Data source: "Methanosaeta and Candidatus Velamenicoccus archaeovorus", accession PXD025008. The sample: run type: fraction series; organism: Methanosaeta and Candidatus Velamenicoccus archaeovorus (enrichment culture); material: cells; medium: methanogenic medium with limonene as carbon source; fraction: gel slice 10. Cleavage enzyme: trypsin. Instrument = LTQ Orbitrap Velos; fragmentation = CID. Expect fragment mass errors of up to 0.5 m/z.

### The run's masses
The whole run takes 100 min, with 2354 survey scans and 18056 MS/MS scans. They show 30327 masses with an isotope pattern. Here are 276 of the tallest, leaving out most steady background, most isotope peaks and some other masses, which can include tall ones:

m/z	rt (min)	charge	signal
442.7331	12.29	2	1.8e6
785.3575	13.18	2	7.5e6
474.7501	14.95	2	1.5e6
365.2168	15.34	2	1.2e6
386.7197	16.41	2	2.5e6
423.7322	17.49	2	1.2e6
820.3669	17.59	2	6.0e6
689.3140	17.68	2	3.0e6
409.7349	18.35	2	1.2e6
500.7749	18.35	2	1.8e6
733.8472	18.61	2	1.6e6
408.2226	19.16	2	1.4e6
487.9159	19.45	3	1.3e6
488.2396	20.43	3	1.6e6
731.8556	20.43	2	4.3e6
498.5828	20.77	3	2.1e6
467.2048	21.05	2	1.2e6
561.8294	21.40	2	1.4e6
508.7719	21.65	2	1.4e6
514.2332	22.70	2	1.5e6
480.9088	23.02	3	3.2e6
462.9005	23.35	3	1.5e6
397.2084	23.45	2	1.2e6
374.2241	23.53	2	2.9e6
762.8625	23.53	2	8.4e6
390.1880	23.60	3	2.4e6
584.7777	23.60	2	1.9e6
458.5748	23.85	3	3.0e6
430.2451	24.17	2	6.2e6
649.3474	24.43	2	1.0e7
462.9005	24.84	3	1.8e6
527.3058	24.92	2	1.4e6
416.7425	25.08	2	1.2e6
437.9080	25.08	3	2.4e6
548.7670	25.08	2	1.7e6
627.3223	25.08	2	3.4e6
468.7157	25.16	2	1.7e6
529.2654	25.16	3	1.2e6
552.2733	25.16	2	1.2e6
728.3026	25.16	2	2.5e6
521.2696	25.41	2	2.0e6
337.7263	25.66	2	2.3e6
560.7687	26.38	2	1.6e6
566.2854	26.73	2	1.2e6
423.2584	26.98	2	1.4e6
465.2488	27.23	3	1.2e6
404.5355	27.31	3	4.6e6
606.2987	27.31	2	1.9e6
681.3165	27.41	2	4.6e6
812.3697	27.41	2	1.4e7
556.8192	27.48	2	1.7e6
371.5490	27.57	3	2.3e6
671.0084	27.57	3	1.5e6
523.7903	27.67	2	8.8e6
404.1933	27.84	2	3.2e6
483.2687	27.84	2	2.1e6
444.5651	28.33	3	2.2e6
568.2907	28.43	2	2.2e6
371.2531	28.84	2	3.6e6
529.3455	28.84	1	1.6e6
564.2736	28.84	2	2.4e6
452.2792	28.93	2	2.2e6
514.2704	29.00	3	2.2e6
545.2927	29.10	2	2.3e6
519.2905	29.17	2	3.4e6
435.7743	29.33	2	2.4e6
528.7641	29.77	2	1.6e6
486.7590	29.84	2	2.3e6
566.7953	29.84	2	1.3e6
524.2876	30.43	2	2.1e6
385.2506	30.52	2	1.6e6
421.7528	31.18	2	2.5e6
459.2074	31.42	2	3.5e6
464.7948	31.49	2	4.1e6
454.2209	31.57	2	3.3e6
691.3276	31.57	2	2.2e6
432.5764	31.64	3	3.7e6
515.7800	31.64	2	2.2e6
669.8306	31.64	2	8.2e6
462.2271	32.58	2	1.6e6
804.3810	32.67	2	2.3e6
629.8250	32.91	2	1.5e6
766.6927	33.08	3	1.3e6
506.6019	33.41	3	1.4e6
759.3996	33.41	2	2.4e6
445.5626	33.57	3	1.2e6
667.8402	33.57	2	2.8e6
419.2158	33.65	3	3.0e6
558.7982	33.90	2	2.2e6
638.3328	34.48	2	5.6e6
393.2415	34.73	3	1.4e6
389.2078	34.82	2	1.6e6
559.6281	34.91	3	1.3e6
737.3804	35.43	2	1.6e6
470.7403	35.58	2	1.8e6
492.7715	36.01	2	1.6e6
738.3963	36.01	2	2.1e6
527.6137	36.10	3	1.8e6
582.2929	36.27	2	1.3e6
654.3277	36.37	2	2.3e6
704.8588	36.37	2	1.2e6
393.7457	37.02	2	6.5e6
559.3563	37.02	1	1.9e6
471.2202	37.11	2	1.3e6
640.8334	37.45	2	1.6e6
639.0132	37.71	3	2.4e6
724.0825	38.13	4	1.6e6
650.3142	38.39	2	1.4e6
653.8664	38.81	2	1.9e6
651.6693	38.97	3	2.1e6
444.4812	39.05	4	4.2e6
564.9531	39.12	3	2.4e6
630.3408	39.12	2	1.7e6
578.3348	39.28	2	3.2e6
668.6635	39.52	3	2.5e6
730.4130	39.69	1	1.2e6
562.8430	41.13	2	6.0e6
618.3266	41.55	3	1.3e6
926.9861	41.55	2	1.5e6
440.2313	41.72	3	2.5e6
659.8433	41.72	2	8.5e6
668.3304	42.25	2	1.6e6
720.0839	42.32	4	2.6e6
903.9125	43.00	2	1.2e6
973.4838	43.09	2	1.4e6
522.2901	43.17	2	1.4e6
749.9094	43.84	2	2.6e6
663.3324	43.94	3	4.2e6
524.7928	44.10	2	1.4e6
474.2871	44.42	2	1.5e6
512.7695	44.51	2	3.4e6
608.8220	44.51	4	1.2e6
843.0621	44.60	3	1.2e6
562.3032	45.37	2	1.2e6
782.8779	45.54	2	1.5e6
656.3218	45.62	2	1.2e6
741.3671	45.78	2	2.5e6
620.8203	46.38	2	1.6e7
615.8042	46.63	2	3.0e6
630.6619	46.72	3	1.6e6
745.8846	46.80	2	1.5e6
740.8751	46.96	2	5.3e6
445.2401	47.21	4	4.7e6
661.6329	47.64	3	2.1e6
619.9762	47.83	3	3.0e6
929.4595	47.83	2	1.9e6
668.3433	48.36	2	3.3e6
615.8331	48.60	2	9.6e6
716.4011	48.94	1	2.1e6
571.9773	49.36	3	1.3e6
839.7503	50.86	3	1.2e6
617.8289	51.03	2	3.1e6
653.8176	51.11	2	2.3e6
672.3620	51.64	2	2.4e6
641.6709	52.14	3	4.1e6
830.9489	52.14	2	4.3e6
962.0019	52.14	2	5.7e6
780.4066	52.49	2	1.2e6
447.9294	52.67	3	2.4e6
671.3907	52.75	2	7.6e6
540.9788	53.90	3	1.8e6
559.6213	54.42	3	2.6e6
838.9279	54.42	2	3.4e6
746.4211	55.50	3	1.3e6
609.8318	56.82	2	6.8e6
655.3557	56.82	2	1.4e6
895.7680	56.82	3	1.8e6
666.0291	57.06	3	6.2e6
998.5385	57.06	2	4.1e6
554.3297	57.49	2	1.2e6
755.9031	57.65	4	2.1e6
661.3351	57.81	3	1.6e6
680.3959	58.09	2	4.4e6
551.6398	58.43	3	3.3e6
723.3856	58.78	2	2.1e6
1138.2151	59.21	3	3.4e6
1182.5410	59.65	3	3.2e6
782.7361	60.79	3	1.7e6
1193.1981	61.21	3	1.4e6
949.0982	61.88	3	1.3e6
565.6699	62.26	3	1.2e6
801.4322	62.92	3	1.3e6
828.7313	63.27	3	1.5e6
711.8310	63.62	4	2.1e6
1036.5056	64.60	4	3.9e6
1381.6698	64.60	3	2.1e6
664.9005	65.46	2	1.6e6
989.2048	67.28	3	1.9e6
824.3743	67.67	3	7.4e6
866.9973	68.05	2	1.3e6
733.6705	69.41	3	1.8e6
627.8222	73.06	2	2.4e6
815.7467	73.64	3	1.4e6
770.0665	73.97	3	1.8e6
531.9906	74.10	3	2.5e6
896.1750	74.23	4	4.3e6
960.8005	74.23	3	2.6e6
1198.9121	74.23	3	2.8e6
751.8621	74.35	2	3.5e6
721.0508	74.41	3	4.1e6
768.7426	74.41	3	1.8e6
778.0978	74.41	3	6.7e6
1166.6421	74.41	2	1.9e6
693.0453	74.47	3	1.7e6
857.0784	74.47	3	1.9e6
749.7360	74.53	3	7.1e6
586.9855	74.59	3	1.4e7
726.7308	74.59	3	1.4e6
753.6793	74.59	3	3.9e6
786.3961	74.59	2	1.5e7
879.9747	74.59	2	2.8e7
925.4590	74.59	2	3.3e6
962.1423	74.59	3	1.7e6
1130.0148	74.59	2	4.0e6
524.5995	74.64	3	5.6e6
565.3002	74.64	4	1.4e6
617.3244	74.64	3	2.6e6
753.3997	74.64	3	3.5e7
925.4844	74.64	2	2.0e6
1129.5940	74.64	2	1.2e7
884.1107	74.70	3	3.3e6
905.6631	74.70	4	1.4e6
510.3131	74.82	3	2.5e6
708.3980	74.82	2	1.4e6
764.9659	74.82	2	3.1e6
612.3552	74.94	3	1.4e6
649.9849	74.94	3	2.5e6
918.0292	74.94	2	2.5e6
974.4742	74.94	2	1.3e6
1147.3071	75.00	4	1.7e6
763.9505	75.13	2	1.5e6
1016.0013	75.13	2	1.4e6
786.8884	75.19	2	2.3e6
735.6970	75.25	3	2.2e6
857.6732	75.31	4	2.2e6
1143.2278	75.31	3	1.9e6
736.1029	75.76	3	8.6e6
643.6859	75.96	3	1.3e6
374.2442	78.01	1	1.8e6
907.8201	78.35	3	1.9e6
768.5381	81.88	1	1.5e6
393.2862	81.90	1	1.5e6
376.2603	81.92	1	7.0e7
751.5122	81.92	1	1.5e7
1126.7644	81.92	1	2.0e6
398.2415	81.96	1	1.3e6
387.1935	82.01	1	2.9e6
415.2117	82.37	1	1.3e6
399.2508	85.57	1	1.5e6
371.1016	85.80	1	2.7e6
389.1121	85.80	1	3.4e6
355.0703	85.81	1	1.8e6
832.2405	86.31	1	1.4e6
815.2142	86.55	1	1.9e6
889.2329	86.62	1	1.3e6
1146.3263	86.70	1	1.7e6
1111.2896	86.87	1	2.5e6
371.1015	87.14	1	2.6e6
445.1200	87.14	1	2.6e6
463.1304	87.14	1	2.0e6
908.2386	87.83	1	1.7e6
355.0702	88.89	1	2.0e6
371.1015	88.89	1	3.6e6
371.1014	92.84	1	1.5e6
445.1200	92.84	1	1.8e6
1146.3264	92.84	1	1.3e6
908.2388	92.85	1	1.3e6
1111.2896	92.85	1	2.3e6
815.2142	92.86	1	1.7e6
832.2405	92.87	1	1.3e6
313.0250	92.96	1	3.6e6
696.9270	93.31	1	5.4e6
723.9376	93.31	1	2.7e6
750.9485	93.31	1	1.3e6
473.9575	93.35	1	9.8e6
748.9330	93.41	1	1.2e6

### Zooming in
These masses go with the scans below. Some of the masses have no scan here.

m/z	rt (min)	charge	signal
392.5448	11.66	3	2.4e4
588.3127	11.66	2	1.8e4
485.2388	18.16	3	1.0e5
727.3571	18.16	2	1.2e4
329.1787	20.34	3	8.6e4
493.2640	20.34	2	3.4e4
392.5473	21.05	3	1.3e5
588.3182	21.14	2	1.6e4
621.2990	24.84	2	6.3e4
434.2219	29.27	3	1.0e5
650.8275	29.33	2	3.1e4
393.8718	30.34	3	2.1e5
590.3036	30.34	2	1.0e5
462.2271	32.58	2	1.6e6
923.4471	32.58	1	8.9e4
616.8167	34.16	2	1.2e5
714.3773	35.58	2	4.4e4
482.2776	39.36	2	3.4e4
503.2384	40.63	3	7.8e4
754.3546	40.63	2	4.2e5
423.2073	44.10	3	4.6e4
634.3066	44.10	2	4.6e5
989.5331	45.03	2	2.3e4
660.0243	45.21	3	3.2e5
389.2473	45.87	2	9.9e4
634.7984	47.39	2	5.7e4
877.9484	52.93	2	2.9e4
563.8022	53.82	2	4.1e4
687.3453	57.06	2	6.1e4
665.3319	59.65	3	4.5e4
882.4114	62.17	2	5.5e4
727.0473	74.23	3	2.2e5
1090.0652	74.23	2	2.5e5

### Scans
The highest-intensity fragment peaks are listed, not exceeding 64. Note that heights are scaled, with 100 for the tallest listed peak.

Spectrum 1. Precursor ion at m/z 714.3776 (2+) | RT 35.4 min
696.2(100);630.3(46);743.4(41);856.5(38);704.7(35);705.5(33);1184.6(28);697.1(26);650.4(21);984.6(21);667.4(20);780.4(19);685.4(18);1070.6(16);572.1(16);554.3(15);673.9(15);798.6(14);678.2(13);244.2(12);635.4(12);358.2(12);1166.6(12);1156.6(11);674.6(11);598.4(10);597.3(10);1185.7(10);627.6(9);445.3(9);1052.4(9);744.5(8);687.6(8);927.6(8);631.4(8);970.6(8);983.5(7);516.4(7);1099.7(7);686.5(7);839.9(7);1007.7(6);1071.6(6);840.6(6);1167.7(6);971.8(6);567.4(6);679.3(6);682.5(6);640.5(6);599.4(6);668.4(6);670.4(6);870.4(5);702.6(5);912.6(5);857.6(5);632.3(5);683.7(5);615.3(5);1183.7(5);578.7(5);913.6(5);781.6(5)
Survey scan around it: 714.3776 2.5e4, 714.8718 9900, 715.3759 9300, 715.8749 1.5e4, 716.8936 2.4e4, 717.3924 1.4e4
Interpretation: GTIGDGALINASNPK
Probability correct: 0.99
Alternative assignments: n/a
Matched peaks: 244.2 y2+ or a3+, 358.2 y3+, 445.3 y4+, 516.4 y5+, 554.3 b7-H2O+, 578.7 y12++, 630.3 y6+, 631.4 y6+ M+1, 635.4 y13++, 667.4 b8-H2O+, 668.4 b8-H2O+ M+1, 685.4 b8+, 686.5 b8+ M+1, 743.4 y7+, 744.5 y7+ M+1, 780.4 b9-H2O+, 781.6 b9-H2O+ M+1, 798.6 b9+, 856.5 y8+, 857.6 y8+ M+1, 912.6 b10+, 927.6 y9+, 983.5 b11+, 984.6 y10+, 1070.6 b12+, 1071.6 b12+ M+1, 1099.7 y11+, 1156.6 y12+, 1166.6 b13-H2O+, 1184.6 b13+, 1185.7 b13+ M+1

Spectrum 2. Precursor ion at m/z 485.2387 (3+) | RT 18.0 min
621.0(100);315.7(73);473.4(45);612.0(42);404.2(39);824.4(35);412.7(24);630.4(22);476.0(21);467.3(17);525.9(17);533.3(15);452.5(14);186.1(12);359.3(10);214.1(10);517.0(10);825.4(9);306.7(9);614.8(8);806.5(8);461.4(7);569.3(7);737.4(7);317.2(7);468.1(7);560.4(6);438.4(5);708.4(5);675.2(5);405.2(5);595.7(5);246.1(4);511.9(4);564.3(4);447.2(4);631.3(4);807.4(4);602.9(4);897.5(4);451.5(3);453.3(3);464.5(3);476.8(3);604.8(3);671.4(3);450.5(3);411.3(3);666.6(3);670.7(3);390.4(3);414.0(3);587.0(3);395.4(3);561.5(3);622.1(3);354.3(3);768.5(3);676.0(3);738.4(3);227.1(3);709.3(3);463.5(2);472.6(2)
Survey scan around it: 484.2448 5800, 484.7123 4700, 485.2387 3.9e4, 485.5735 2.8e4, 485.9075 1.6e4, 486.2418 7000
Interpretation: NVIHASDSPESAAR
Probability correct: 0.99
Alternative assignments: n/a
Matched peaks: 186.1 a2+, 214.1 b2+, 246.1 y2+, 315.7 y6++, 317.2 y3+, 359.3 y7++, 404.2 y4+, 405.2 y4+ M+1, 412.7 b8++, 452.5 b9-H2O++, 461.4 b9++, 517.0 b10-H2O++, 525.9 b10++, 533.3 y5+, 564.3 y11++, 569.3 b11++, 604.8 b12++, 612.0 y12-H2O++, 621.0 y12++, 630.4 y6+, 737.4 b7+, 738.4 b7+ M+1, 824.4 b8+, 825.4 b8+ M+1

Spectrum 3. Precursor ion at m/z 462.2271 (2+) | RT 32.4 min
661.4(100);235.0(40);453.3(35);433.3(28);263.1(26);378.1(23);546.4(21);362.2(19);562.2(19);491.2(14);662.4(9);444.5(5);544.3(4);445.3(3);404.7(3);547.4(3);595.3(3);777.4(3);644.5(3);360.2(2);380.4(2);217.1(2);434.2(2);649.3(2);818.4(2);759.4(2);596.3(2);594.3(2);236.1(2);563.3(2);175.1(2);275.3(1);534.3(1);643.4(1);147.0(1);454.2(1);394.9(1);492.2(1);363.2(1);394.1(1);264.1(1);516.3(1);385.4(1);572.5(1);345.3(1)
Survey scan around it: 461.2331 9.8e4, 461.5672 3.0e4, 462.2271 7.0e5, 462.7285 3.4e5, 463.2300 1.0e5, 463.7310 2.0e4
Interpretation: DFDLASQK
Probability correct: 0.99
Alternative assignments: n/a
Matched peaks: 217.1 y4++, 235.0 a2+, 263.1 b2+, 360.2 b3-H2O+, 362.2 y3+, 363.2 y3+ M+1, 378.1 b3+, 404.7 y7++, 433.3 y4+, 434.2 y4+ M+1, 453.3 precursor-H2O++, 491.2 b4+, 492.2 b4+ M+1, 544.3 b5-H2O+, 546.4 y5+, 547.4 y5+ M+1, 562.2 b5+, 563.3 b5+ M+1, 644.5 y6-NH3+, 649.3 b6+, 661.4 y6+, 662.4 y6+ M+1, 777.4 b7+

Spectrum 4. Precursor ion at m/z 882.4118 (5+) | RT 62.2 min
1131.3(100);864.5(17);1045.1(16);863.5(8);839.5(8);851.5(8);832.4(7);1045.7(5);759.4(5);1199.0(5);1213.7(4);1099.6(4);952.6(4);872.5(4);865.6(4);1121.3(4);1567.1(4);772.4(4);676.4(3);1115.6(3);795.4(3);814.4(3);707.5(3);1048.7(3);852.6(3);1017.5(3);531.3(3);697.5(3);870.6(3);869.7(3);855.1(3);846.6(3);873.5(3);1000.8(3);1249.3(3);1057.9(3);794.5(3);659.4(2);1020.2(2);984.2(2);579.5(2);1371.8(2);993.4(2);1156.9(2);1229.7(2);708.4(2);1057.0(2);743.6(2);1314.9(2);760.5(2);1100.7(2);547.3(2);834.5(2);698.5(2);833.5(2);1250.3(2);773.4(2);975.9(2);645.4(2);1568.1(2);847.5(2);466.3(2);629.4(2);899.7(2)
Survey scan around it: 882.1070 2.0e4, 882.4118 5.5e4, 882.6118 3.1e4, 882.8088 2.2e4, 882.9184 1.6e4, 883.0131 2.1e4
Interpretation: none found

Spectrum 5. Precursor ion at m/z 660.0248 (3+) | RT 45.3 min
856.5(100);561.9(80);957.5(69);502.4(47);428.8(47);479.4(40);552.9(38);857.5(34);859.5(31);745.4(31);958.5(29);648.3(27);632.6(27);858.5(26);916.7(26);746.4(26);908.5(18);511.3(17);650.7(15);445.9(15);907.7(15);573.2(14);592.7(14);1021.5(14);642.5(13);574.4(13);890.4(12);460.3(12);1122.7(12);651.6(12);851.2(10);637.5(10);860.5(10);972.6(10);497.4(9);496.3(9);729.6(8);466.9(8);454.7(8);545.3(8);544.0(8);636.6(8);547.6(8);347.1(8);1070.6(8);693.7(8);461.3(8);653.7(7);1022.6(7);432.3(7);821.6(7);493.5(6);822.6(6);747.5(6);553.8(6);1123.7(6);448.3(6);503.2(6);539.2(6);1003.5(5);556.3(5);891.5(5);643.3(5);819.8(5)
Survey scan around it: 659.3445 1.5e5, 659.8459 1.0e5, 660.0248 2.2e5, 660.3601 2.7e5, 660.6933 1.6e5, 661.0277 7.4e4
Interpretation: AIHNSINASITPEELAAVK
Probability correct: 0.90
Alternative assignments: n/a
Matched peaks: 428.8 y8++, 445.9 b9-H2O++, 454.7 b9++, 479.4 y9++, 502.4 b10-H2O++, 511.3 b10++, 552.9 b11-H2O++, 561.9 b11++, 636.6 y18+++ or b6+, 821.6 b8+, 856.5 y8+, 857.5 y8+ M+1, 890.4 b9-H2O+, 907.7 b18-H2O++, 908.5 b9+, 916.7 b18++, 957.5 y9+, 958.5 y9+ M+1, 1003.5 b10-H2O+, 1021.5 b10+, 1022.6 b10+ M+1, 1070.6 y10+, 1122.7 b11+, 1123.7 b11+ M+1

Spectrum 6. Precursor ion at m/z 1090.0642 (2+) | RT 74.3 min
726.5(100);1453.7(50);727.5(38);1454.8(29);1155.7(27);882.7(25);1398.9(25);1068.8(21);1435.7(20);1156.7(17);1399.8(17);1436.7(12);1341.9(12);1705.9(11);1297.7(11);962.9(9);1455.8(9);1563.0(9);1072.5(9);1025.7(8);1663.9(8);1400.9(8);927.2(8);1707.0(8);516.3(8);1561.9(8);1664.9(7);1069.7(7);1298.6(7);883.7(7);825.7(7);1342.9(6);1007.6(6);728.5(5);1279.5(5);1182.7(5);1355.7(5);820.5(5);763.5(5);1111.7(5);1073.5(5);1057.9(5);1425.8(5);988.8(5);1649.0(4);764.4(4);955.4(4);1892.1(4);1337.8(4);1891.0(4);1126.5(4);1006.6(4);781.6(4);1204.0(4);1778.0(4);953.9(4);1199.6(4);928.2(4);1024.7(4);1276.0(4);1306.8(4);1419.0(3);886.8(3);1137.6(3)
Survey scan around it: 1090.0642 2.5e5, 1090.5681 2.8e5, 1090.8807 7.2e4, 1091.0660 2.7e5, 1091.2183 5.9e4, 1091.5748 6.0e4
Interpretation: VGVAFGSYGWSGEGVPILIDR
Probability correct: 0.99
Alternative assignments: n/a
Matched peaks: 516.3 y4+, 726.5 y6+, 727.5 y6+ M+1, 763.5 b8-H2O+, 820.5 b9-H2O+, 825.7 y7+, 882.7 y8+, 883.7 y8+ M+1, 927.2 y17++, 962.9 y18++, 1006.6 b10-H2O+, 1024.7 b10+, 1068.8 y10+, 1069.7 y10+ M+1, 1111.7 b11+, 1155.7 y11+, 1156.7 y11+ M+1, 1297.7 b13+, 1298.6 b13+ M+1, 1341.9 y12+, 1342.9 y12+ M+1, 1398.9 y13+, 1399.8 y13+ M+1, 1425.8 a15+, 1435.7 b15-H2O+, 1436.7 b15-H2O+ M+1, 1453.7 b15+, 1454.8 b15+ M+1, 1561.9 y14+, 1563.0 y14+ M+1, 1649.0 y15+, 1663.9 b17+, 1664.9 b17+ M+1, 1705.9 y16+, 1707.0 y16+ M+1

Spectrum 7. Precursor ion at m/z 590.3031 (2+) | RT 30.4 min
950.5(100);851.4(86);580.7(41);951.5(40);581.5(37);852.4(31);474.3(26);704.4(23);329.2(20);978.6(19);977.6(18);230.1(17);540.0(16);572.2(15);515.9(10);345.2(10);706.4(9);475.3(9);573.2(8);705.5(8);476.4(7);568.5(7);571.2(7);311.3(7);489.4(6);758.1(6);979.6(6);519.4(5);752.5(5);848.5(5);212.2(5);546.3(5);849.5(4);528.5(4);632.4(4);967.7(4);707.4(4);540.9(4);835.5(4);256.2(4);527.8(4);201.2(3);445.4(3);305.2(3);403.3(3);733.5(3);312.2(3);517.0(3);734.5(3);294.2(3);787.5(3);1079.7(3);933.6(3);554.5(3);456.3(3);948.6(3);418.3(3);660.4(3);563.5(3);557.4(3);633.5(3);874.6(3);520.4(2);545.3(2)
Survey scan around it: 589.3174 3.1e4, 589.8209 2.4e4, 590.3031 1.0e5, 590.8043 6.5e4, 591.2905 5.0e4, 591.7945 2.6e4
Interpretation: TKVFDDELGR
Probability correct: 0.99
Alternative assignments: n/a
Matched peaks: 212.2 b2-H2O+, 230.1 b2+, 311.3 b3-H2O+, 329.2 b3+, 345.2 y3+, 456.3 y4-H2O+, 474.3 y4+, 475.3 y4+ M+1, 540.0 y9++, 571.2 y5-H2O+, 572.2 y5-NH3+, 704.4 y6+, 705.5 y6+ M+1, 706.4 b6+, 707.4 b6+ M+1, 835.5 b7+, 851.4 y7+, 852.4 y7+ M+1, 933.6 y8-NH3+, 948.6 b8+, 950.5 y8+, 951.5 y8+ M+1, 977.6 a9+

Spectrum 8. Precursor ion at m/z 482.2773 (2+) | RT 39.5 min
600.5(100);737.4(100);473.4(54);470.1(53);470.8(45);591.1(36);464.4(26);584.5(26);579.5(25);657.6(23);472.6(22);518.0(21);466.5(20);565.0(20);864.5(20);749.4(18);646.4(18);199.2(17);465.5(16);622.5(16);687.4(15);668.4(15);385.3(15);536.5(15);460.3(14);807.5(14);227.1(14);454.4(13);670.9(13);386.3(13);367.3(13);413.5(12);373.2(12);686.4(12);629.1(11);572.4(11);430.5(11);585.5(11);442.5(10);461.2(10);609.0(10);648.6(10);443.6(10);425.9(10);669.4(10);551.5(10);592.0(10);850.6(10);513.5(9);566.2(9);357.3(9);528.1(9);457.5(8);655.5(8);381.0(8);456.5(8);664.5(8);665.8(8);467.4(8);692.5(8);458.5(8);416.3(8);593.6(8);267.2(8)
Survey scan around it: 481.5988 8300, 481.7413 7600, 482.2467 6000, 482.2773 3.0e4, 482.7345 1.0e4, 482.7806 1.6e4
Interpretation: LLDAGLAYK
Probability correct: 0.55
Alternative assignments: anything else (confidence 0.45)
Matched peaks: 199.2 a2+, 227.1 b2+, 267.2 y5-H2O++, 425.9 y8++, 470.1 b5+, 473.4 precursor-H2O++, 551.5 y5+, 622.5 y6+, 737.4 y7+, 850.6 y8+

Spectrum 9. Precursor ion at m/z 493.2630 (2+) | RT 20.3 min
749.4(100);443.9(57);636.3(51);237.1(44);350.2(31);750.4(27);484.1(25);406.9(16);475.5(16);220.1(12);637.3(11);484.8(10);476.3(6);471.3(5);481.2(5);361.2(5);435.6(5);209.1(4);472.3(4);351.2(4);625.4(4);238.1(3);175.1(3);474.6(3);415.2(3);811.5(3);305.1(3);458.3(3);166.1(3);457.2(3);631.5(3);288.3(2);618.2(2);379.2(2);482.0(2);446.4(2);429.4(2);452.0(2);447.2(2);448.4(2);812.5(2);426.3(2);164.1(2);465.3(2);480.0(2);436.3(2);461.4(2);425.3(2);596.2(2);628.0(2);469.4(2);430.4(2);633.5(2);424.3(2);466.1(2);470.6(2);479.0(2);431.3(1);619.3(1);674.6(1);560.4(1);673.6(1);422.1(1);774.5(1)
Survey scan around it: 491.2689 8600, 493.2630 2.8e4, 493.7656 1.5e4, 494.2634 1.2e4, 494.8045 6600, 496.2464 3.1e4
Interpretation: VHIFQGER
Probability correct: 0.98
Alternative assignments: n/a
Matched peaks: 175.1 y1+, 209.1 a2+, 220.1 b2-NH3+, 237.1 b2+, 350.2 b3+, 351.2 b3+ M+1, 361.2 y3+, 443.9 y7++, 471.3 y4-H2O+, 484.1 precursor-H2O++, 618.2 y5-H2O+, 625.4 b5+, 636.3 y5+, 637.3 y5+ M+1, 749.4 y6+, 750.4 y6+ M+1, 811.5 b7+

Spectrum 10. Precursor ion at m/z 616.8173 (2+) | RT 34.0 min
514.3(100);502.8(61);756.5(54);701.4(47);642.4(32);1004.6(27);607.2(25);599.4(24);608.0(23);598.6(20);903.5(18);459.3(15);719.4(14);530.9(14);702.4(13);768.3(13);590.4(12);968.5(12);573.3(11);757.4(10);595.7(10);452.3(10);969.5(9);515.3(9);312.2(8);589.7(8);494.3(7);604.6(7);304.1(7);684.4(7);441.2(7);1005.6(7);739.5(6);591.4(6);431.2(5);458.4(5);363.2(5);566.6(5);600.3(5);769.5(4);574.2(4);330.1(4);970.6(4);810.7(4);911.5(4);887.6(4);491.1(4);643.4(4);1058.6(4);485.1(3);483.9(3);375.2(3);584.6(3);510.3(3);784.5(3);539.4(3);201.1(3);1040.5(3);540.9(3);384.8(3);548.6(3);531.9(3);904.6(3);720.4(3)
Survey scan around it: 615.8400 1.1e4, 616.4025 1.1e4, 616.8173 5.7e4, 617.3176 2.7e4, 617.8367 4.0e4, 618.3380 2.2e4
Interpretation: EVTFNQPIER
Probability correct: 0.99
Alternative assignments: n/a
Matched peaks: 201.1 a2+, 304.1 y2+, 312.2 b3-H2O+, 330.1 b3+, 452.3 y7++, 459.3 b4-H2O+, 502.8 y8++, 514.3 y4+, 515.3 y4+ M+1, 573.3 b5-H2O+, 574.2 b5-H2O+ M+1, 642.4 y5+, 643.4 y5+ M+1, 701.4 b6-H2O+, 702.4 b6-H2O+ M+1, 719.4 b6+, 720.4 b6+ M+1, 739.5 y6-NH3+, 756.5 y6+, 757.4 y6+ M+1, 903.5 y7+, 904.6 y7+ M+1, 911.5 b8-H2O+, 1004.6 y8+, 1005.6 y8+ M+1, 1040.5 b9-H2O+, 1058.6 b9+

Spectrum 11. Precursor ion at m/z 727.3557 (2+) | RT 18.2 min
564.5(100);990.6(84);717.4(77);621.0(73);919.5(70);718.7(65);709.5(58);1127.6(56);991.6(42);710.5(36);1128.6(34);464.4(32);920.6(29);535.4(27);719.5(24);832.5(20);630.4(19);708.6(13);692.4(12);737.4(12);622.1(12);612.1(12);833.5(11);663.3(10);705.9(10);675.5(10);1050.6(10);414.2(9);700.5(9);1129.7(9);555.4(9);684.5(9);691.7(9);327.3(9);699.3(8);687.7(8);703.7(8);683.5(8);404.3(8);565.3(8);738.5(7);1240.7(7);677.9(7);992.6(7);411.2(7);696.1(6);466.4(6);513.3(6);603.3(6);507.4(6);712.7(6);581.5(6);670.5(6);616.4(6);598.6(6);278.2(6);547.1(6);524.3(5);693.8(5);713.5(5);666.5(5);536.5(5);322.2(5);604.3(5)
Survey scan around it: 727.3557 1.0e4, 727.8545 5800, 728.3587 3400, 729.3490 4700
The same neutral mass as scan 2, in a different charge state and at about the same time. Recurring here: that scan's b7+, y4+, y6+, y11++ and y12++.
Interpretation: NVIHASDSPESAAR
Probability correct: 0.99
Alternative assignments: n/a
Matched peaks: 327.3 b3+, 404.3 y4+, 464.4 b4+, 507.4 a5+, 535.4 b5+, 536.5 b5+ M+1, 555.4 y11-H2O++, 564.5 y11++, 612.1 y12-H2O++, 621.0 y12++, 630.4 y6+, 670.5 y13++, 700.5 y7-NH3+, 717.4 y7+, 737.4 b7+, 738.5 b7+ M+1, 832.5 y8+, 833.5 y8+ M+1, 919.5 y9+, 920.6 y9+ M+1, 990.6 y10+, 991.6 y10+ M+1, 1050.6 b10+, 1127.6 y11+, 1128.6 y11+ M+1, 1240.7 y12+

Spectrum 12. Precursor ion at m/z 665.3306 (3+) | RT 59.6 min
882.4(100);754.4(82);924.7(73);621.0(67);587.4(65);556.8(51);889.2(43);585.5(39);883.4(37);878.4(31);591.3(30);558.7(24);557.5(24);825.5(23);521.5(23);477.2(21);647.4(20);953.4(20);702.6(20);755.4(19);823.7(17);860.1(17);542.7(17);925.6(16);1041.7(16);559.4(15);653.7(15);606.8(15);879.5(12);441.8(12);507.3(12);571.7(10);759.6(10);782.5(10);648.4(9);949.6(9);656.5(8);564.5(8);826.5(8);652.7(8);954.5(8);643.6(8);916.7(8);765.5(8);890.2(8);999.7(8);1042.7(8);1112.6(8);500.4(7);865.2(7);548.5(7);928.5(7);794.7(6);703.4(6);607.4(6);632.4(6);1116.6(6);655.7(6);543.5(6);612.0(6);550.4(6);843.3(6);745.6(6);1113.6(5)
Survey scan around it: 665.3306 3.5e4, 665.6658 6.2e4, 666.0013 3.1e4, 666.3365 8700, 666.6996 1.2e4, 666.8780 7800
Interpretation: FQFKDVIYAGAYNQMAK
Probability correct: 0.99
Alternative assignments: n/a
Matched peaks: 441.8 y8++, 477.2 y4+, 521.5 b8++, 556.8 b9++, 558.7 y10++, 585.5 b10++, 591.3 y5+, 612.0 b11-H2O++, 621.0 b11++, 702.6 b12++, 754.4 y6+, 755.4 y6+ M+1, 759.6 b13++, 765.5 b6+, 823.7 b14++, 825.5 y7+, 826.5 y7+ M+1, 860.1 y15++, 878.4 b7+, 879.5 b7+ M+1, 882.4 y8+, 883.4 y8+ M+1, 889.2 b15++, 924.7 b16++, 953.4 y9+, 954.5 y9+ M+1, 1041.7 b8+, 1042.7 b8+ M+1, 1112.6 b9+, 1113.6 b9+ M+1, 1116.6 y10+

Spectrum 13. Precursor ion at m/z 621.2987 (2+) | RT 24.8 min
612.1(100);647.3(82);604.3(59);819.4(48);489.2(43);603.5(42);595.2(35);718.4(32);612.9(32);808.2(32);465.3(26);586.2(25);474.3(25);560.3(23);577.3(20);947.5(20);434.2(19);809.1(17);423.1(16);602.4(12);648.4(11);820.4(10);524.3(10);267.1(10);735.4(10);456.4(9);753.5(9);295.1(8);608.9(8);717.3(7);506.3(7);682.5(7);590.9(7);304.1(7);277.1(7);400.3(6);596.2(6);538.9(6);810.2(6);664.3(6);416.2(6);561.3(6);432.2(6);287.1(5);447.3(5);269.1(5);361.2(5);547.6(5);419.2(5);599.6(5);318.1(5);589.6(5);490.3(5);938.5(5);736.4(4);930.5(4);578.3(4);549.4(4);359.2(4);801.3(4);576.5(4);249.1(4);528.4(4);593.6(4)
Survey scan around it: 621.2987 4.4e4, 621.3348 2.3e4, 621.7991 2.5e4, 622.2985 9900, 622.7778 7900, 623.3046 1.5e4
Interpretation: FFQTASAGQER
Probability correct: 0.99
Alternative assignments: n/a
Matched peaks: 267.1 a2+, 277.1 b2-H2O+, 287.1 y2-NH3+, 295.1 b2+, 304.1 y2+, 423.1 b3+, 432.2 y3+, 465.3 y9-H2O++, 474.3 y9++, 489.2 y4+, 490.3 y4+ M+1, 506.3 b4-H2O+, 524.3 b4+, 560.3 y5+, 561.3 y5+ M+1, 577.3 b5-H2O+, 595.2 b5+, 596.2 b5+ M+1, 612.1 precursor-H2O++, 647.3 y6+, 648.4 y6+ M+1, 664.3 b6-H2O+, 682.5 b6+, 718.4 y7+, 735.4 b7-H2O+, 753.5 b7+, 801.3 y8-H2O+, 819.4 y8+, 820.4 y8+ M+1, 930.5 y9-NH3+, 938.5 b9+, 947.5 y9+

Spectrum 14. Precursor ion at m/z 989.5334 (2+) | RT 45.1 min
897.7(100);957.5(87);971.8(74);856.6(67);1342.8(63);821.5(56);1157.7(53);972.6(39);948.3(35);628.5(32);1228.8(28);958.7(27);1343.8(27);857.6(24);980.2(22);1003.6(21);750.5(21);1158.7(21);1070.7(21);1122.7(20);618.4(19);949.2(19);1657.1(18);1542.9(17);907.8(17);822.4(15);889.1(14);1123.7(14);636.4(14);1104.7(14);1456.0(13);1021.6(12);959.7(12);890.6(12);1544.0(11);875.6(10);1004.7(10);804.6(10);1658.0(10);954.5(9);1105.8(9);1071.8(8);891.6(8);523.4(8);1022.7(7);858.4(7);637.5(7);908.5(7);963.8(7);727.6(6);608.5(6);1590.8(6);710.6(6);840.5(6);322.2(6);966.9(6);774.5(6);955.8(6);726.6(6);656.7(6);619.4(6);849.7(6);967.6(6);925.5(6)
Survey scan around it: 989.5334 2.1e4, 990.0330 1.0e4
Same neutral mass as scan 5, at another charge and at about the same time. Shared peaks include that scan's b8+, b9+, b10+, b11+, y8+, y9+ and y10+.
Interpretation: AIHNSINASITPEELAAVK
Probability correct: 0.99
Alternative assignments: n/a
Matched peaks: 322.2 b3+, 523.4 b5+, 608.5 a6+, 618.4 b6-H2O+, 636.4 b6+, 637.5 b6+ M+1, 750.5 b7+, 804.6 b8-NH3+, 821.5 b8+, 822.4 b8+ M+1, 856.6 y8+, 857.6 y8+ M+1, 890.6 b9-H2O+, 897.7 y17++, 908.5 b9+, 957.5 y9+, 958.7 y9+ M+1, 1003.6 b10-H2O+, 1004.7 b10-H2O+ M+1, 1021.6 b10+, 1022.7 b10+ M+1, 1070.7 y10+, 1071.8 y10+ M+1, 1104.7 b11-H2O+, 1105.8 b11-H2O+ M+1, 1122.7 b11+, 1123.7 b11+ M+1, 1157.7 y11+, 1158.7 y11+ M+1, 1228.8 y12+, 1342.8 y13+, 1343.8 y13+ M+1, 1456.0 y14+, 1542.9 y15+, 1544.0 y15+ M+1, 1590.8 b15+, 1657.1 y16+, 1658.0 y16+ M+1

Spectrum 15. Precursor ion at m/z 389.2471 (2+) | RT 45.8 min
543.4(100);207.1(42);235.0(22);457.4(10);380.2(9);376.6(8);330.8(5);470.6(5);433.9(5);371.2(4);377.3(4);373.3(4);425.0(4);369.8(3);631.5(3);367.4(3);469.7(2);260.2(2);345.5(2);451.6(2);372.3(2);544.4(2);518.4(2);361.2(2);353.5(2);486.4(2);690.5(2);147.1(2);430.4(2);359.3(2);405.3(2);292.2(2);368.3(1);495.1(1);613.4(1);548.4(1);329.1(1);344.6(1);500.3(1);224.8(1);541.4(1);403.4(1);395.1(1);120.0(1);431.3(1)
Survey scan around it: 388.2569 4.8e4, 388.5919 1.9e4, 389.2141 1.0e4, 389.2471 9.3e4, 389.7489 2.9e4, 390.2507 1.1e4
Interpretation: SFGILIK
Probability correct: 0.99
Alternative assignments: n/a
Matched peaks: 207.1 a2+, 235.0 b2+, 260.2 y2+, 373.3 y3+, 377.3 a4+, 380.2 precursor-H2O++, 543.4 y5+, 544.4 y5+ M+1, 631.5 b6+

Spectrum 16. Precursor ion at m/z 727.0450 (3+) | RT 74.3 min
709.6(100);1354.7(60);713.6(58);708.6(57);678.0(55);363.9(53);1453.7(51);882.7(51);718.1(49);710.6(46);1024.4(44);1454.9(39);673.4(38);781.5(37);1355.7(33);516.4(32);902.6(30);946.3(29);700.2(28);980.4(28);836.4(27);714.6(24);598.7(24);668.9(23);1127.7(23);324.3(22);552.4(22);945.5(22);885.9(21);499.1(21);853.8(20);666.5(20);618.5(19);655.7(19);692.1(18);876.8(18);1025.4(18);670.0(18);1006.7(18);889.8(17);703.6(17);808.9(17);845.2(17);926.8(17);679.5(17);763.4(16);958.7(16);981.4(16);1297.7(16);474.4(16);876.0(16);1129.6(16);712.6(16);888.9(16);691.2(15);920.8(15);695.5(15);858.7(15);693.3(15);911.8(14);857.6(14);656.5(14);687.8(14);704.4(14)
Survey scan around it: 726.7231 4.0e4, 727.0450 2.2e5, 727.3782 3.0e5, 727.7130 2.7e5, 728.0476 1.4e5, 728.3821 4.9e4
The same neutral mass as scan 6, in a different charge state and at about the same time. The peaks in common include scan 6's b10+, b13+, b15+, y4+ and y8+.
Interpretation: VGVAFGSYGWSGEGVPILIDR
Probability correct: 0.90
Alternative assignments: n/a
Matched peaks: 363.9 y6++, 474.4 b5+, 516.4 y4+, 618.5 b7+, 668.9 b14-H2O++, 678.0 b14++, 700.2 y13++, 708.6 y6-H2O+, 763.4 b8-H2O+, 781.5 y14++ or b8+, 853.8 y16++, 882.7 y8+, 888.9 b18++, 945.5 b19++, 1024.4 b10+, 1025.4 b10+ M+1, 1297.7 b13+, 1354.7 b14+, 1355.7 b14+ M+1, 1453.7 b15+, 1454.9 b15+ M+1

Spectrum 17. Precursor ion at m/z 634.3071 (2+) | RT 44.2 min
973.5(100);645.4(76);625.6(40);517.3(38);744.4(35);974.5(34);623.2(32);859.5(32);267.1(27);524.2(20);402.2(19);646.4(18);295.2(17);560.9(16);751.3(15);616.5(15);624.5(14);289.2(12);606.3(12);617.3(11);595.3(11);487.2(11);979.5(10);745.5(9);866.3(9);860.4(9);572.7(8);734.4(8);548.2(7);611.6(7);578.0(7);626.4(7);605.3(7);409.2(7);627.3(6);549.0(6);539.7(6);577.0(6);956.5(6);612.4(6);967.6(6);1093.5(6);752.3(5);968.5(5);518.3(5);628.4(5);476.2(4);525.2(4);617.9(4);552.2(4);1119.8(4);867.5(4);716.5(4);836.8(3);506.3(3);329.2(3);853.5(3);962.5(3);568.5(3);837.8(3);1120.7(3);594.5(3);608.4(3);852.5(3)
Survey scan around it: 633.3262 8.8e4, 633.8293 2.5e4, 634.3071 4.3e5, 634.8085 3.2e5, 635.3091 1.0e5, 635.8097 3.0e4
Interpretation: FFNDVQDLNR
Probability correct: 0.99
Alternative assignments: n/a
Matched peaks: 267.1 a2+, 289.2 y2+, 295.2 b2+, 402.2 y3+, 409.2 b3+, 487.2 y8++, 506.3 b4-H2O+, 517.3 y4+, 518.3 y4+ M+1, 524.2 b4+, 525.2 b4+ M+1, 560.9 y9++, 595.3 a5+, 605.3 b5-H2O+, 606.3 b5-NH3+, 623.2 b5+, 625.6 precursor-H2O++, 645.4 y5+, 646.4 y5+ M+1, 744.4 y6+, 745.5 y6+ M+1, 751.3 b6+, 752.3 b6+ M+1, 859.5 y7+, 860.4 y7+ M+1, 866.3 b7+, 956.5 y8-NH3+, 962.5 b8-NH3+, 973.5 y8+, 974.5 y8+ M+1, 979.5 b8+, 1093.5 b9+

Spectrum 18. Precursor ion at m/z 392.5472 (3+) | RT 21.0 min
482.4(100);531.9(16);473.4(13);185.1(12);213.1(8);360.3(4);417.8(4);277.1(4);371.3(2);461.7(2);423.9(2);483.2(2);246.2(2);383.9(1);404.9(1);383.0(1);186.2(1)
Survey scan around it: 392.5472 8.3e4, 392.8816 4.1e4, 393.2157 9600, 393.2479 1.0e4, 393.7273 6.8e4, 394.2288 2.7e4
Interpretation: LVEDIDSTKR
Probability correct: 0.95
Alternative assignments: n/a
Matched peaks: 185.1 a2+, 213.1 b2+, 360.3 y6++, 417.8 y7++, 473.4 y4-H2O+ or y8-H2O++, 482.4 y8++, 531.9 y9++

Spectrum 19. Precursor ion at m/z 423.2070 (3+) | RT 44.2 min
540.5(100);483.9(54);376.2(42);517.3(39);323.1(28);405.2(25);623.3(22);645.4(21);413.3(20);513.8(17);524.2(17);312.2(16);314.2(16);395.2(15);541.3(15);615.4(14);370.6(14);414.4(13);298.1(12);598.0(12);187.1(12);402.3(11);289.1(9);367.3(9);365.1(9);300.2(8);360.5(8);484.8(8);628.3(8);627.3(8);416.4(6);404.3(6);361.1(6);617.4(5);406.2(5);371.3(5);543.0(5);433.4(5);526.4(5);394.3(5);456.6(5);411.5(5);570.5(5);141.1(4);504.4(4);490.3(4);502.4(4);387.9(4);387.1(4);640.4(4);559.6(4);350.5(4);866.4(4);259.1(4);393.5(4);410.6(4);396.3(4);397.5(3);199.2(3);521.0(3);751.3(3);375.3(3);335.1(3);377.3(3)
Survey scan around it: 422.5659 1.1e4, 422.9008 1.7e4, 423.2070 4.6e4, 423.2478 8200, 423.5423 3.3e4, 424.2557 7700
The same neutral mass as scan 17, at another charge and at about the same time. The peaks in common include scan 17's b4+, b5+, b6+, b7+, y2+, y3+, y4+ and y5+.
Interpretation: FFNDVQDLNR
Probability correct: 0.99
Alternative assignments: n/a
Matched peaks: 259.1 y4++, 289.1 y2+, 312.2 b5++, 314.2 y5-H2O++, 323.1 y5++, 367.3 b6-H2O++, 376.2 b6++, 402.3 y3+, 490.3 b8++, 517.3 y4+, 524.2 b4+, 623.3 b5+, 628.3 y5-NH3+, 645.4 y5+, 751.3 b6+, 866.4 b7+

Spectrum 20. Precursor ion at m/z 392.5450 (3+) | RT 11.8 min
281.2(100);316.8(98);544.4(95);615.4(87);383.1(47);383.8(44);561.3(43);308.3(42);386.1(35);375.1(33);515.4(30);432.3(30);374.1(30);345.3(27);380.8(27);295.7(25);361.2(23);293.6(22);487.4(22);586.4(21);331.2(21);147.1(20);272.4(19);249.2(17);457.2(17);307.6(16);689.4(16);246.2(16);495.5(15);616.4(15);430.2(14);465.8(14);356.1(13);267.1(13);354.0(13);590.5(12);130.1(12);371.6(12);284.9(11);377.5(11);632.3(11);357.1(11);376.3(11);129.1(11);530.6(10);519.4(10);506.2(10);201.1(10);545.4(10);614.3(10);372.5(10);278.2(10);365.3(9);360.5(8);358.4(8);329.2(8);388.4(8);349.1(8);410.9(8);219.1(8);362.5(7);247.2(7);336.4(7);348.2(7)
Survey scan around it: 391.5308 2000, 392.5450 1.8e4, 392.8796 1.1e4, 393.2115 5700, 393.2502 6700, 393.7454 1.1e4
Interpretation: RGM[Oxidation]AEAGVAAVK
Probability correct: 0.99
Alternative assignments: n/a
Matched peaks: 147.1 y1+, 246.2 y2+, 281.2 b5++, 308.3 y7++, 316.8 b6++, 336.4 b7-H2O++, 345.3 b7++, 361.2 b3+, 388.4 y4+, 430.2 b9++, 432.3 b4+, 465.8 b10++, 487.4 y5+, 515.4 b11++, 544.4 y6+, 545.4 y6+ M+1, 561.3 b5+, 614.3 b6-H2O+, 615.4 y7+, 616.4 y7+ M+1, 632.3 b6+, 689.4 b7+

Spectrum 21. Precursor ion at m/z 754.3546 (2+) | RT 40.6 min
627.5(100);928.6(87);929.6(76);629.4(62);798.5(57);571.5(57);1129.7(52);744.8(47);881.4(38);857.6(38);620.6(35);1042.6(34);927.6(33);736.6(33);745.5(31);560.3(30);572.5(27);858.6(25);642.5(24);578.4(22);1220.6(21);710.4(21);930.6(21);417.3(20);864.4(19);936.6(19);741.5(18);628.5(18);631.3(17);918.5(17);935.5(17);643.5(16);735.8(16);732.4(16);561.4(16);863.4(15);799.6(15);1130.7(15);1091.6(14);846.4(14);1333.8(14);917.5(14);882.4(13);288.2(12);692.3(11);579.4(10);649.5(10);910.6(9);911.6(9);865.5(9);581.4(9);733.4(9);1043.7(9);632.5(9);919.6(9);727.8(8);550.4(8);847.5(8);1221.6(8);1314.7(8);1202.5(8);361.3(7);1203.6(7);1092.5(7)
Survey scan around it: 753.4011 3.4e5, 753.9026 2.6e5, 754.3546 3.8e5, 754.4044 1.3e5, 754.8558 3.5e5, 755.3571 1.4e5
Interpretation: SYQSDEGNPLELR
Probability correct: 0.99
Alternative assignments: n/a
Matched peaks: 288.2 y2+, 361.3 b3-H2O+, 417.3 y3+, 581.4 b5+, 627.5 y5+, 628.5 y5+ M+1, 629.4 y11++, 692.3 b6-H2O+, 710.4 b6+, 741.5 y6+, 798.5 y7+, 799.6 y7+ M+1, 863.4 b8-H2O+, 864.4 b8-NH3+, 865.5 b8-NH3+ M+1, 881.4 b8+, 882.4 b8+ M+1, 927.6 y8+, 1042.6 y9+, 1043.7 y9+ M+1, 1091.6 b10+, 1092.5 b10+ M+1, 1129.7 y10+, 1130.7 y10+ M+1, 1202.5 b11-H2O+, 1220.6 b11+, 1221.6 b11+ M+1, 1333.8 b12+

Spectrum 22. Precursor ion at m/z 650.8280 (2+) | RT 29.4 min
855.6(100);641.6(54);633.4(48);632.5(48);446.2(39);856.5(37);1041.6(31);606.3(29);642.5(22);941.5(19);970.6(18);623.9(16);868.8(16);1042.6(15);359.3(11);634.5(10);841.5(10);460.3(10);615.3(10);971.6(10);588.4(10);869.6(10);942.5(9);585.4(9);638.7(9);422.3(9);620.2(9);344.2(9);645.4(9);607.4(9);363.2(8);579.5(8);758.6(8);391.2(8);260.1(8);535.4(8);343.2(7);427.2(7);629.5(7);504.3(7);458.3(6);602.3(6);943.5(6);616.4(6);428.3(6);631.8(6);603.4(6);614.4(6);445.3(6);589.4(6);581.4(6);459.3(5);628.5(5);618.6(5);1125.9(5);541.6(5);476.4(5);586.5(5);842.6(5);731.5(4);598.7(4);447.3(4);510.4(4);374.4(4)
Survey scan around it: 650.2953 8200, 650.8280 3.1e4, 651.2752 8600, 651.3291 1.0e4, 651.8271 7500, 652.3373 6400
Interpretation: MKADPLGGAPMGR
Probability correct: 0.99
Alternative assignments: n/a
Matched peaks: 260.1 b2+, 363.2 y3+, 446.2 b4+, 447.3 b4+ M+1, 460.3 y4+, 585.4 y12++, 588.4 y6+, 641.6 precursor-H2O++, 645.4 y7+, 758.6 y8+, 841.5 b9+, 842.6 b9+ M+1, 855.6 y9+, 856.5 y9+ M+1, 970.6 y10+, 971.6 y10+ M+1, 1041.6 y11+, 1042.6 y11+ M+1

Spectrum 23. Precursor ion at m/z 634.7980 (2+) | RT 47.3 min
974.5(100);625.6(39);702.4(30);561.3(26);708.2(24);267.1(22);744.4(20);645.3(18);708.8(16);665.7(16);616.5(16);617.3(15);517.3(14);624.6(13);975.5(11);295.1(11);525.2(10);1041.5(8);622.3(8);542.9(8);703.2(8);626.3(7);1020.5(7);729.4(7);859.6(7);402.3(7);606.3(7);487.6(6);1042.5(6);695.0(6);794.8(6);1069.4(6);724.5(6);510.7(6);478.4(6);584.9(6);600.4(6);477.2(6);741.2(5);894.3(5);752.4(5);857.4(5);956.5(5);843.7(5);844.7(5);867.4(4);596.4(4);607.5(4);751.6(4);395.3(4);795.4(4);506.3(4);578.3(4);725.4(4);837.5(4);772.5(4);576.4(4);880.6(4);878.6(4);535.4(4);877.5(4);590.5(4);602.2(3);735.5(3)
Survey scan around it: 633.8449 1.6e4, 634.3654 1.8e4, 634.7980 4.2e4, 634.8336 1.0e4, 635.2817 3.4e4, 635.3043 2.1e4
Against scan 17, the neutral mass is about 0.98 Da heavier. Recurring here: that scan's b2+, y3+, y4+, y5+, y6+ and y9++.
Interpretation: FFN[Deamidated]DVQDLNR
Probability correct: 0.99
Alternative assignments: n/a
Matched peaks: 267.1 a2+, 295.1 b2+, 402.3 y3+, 517.3 y4+, 525.2 b4+, 561.3 y9++, 606.3 b5-H2O+, 625.6 precursor-H2O++, 645.3 y5+, 744.4 y6+, 752.4 b6+, 867.4 b7+, 956.5 y8-H2O+, 974.5 y8+, 975.5 y8+ M+1

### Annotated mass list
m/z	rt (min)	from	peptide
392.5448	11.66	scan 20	RGM[Oxidation]AEAGVAAVK
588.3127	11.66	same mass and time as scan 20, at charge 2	RGM[Oxidation]AEAGVAAVK
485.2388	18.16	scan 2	NVIHASDSPESAAR
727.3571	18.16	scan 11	NVIHASDSPESAAR
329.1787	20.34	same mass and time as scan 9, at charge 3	VHIFQGER
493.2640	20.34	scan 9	VHIFQGER
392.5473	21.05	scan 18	LVEDIDSTKR
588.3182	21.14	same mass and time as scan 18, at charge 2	LVEDIDSTKR
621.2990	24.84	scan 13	FFQTASAGQER
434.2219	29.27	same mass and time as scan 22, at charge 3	MKADPLGGAPMGR
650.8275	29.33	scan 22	MKADPLGGAPMGR
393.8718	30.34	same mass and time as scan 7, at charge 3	TKVFDDELGR
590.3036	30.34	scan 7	TKVFDDELGR
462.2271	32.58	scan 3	DFDLASQK
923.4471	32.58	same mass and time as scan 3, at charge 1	DFDLASQK
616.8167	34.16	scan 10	EVTFNQPIER
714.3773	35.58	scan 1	GTIGDGALINASNPK
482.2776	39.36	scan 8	LLDAGLAYK (uncertain)
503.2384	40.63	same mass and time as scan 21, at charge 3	SYQSDEGNPLELR
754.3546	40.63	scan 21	SYQSDEGNPLELR
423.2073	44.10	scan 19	FFNDVQDLNR
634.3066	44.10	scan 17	FFNDVQDLNR
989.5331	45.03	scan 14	AIHNSINASITPEELAAVK
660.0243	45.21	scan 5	AIHNSINASITPEELAAVK
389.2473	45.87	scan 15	SFGILIK
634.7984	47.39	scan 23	FFN[Deamidated]DVQDLNR
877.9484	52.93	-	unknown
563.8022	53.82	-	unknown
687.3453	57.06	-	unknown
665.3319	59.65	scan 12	FQFKDVIYAGAYNQMAK
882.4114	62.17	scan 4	unknown
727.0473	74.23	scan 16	VGVAFGSYGWSGEGVPILIDR
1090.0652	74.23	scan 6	VGVAFGSYGWSGEGVPILIDR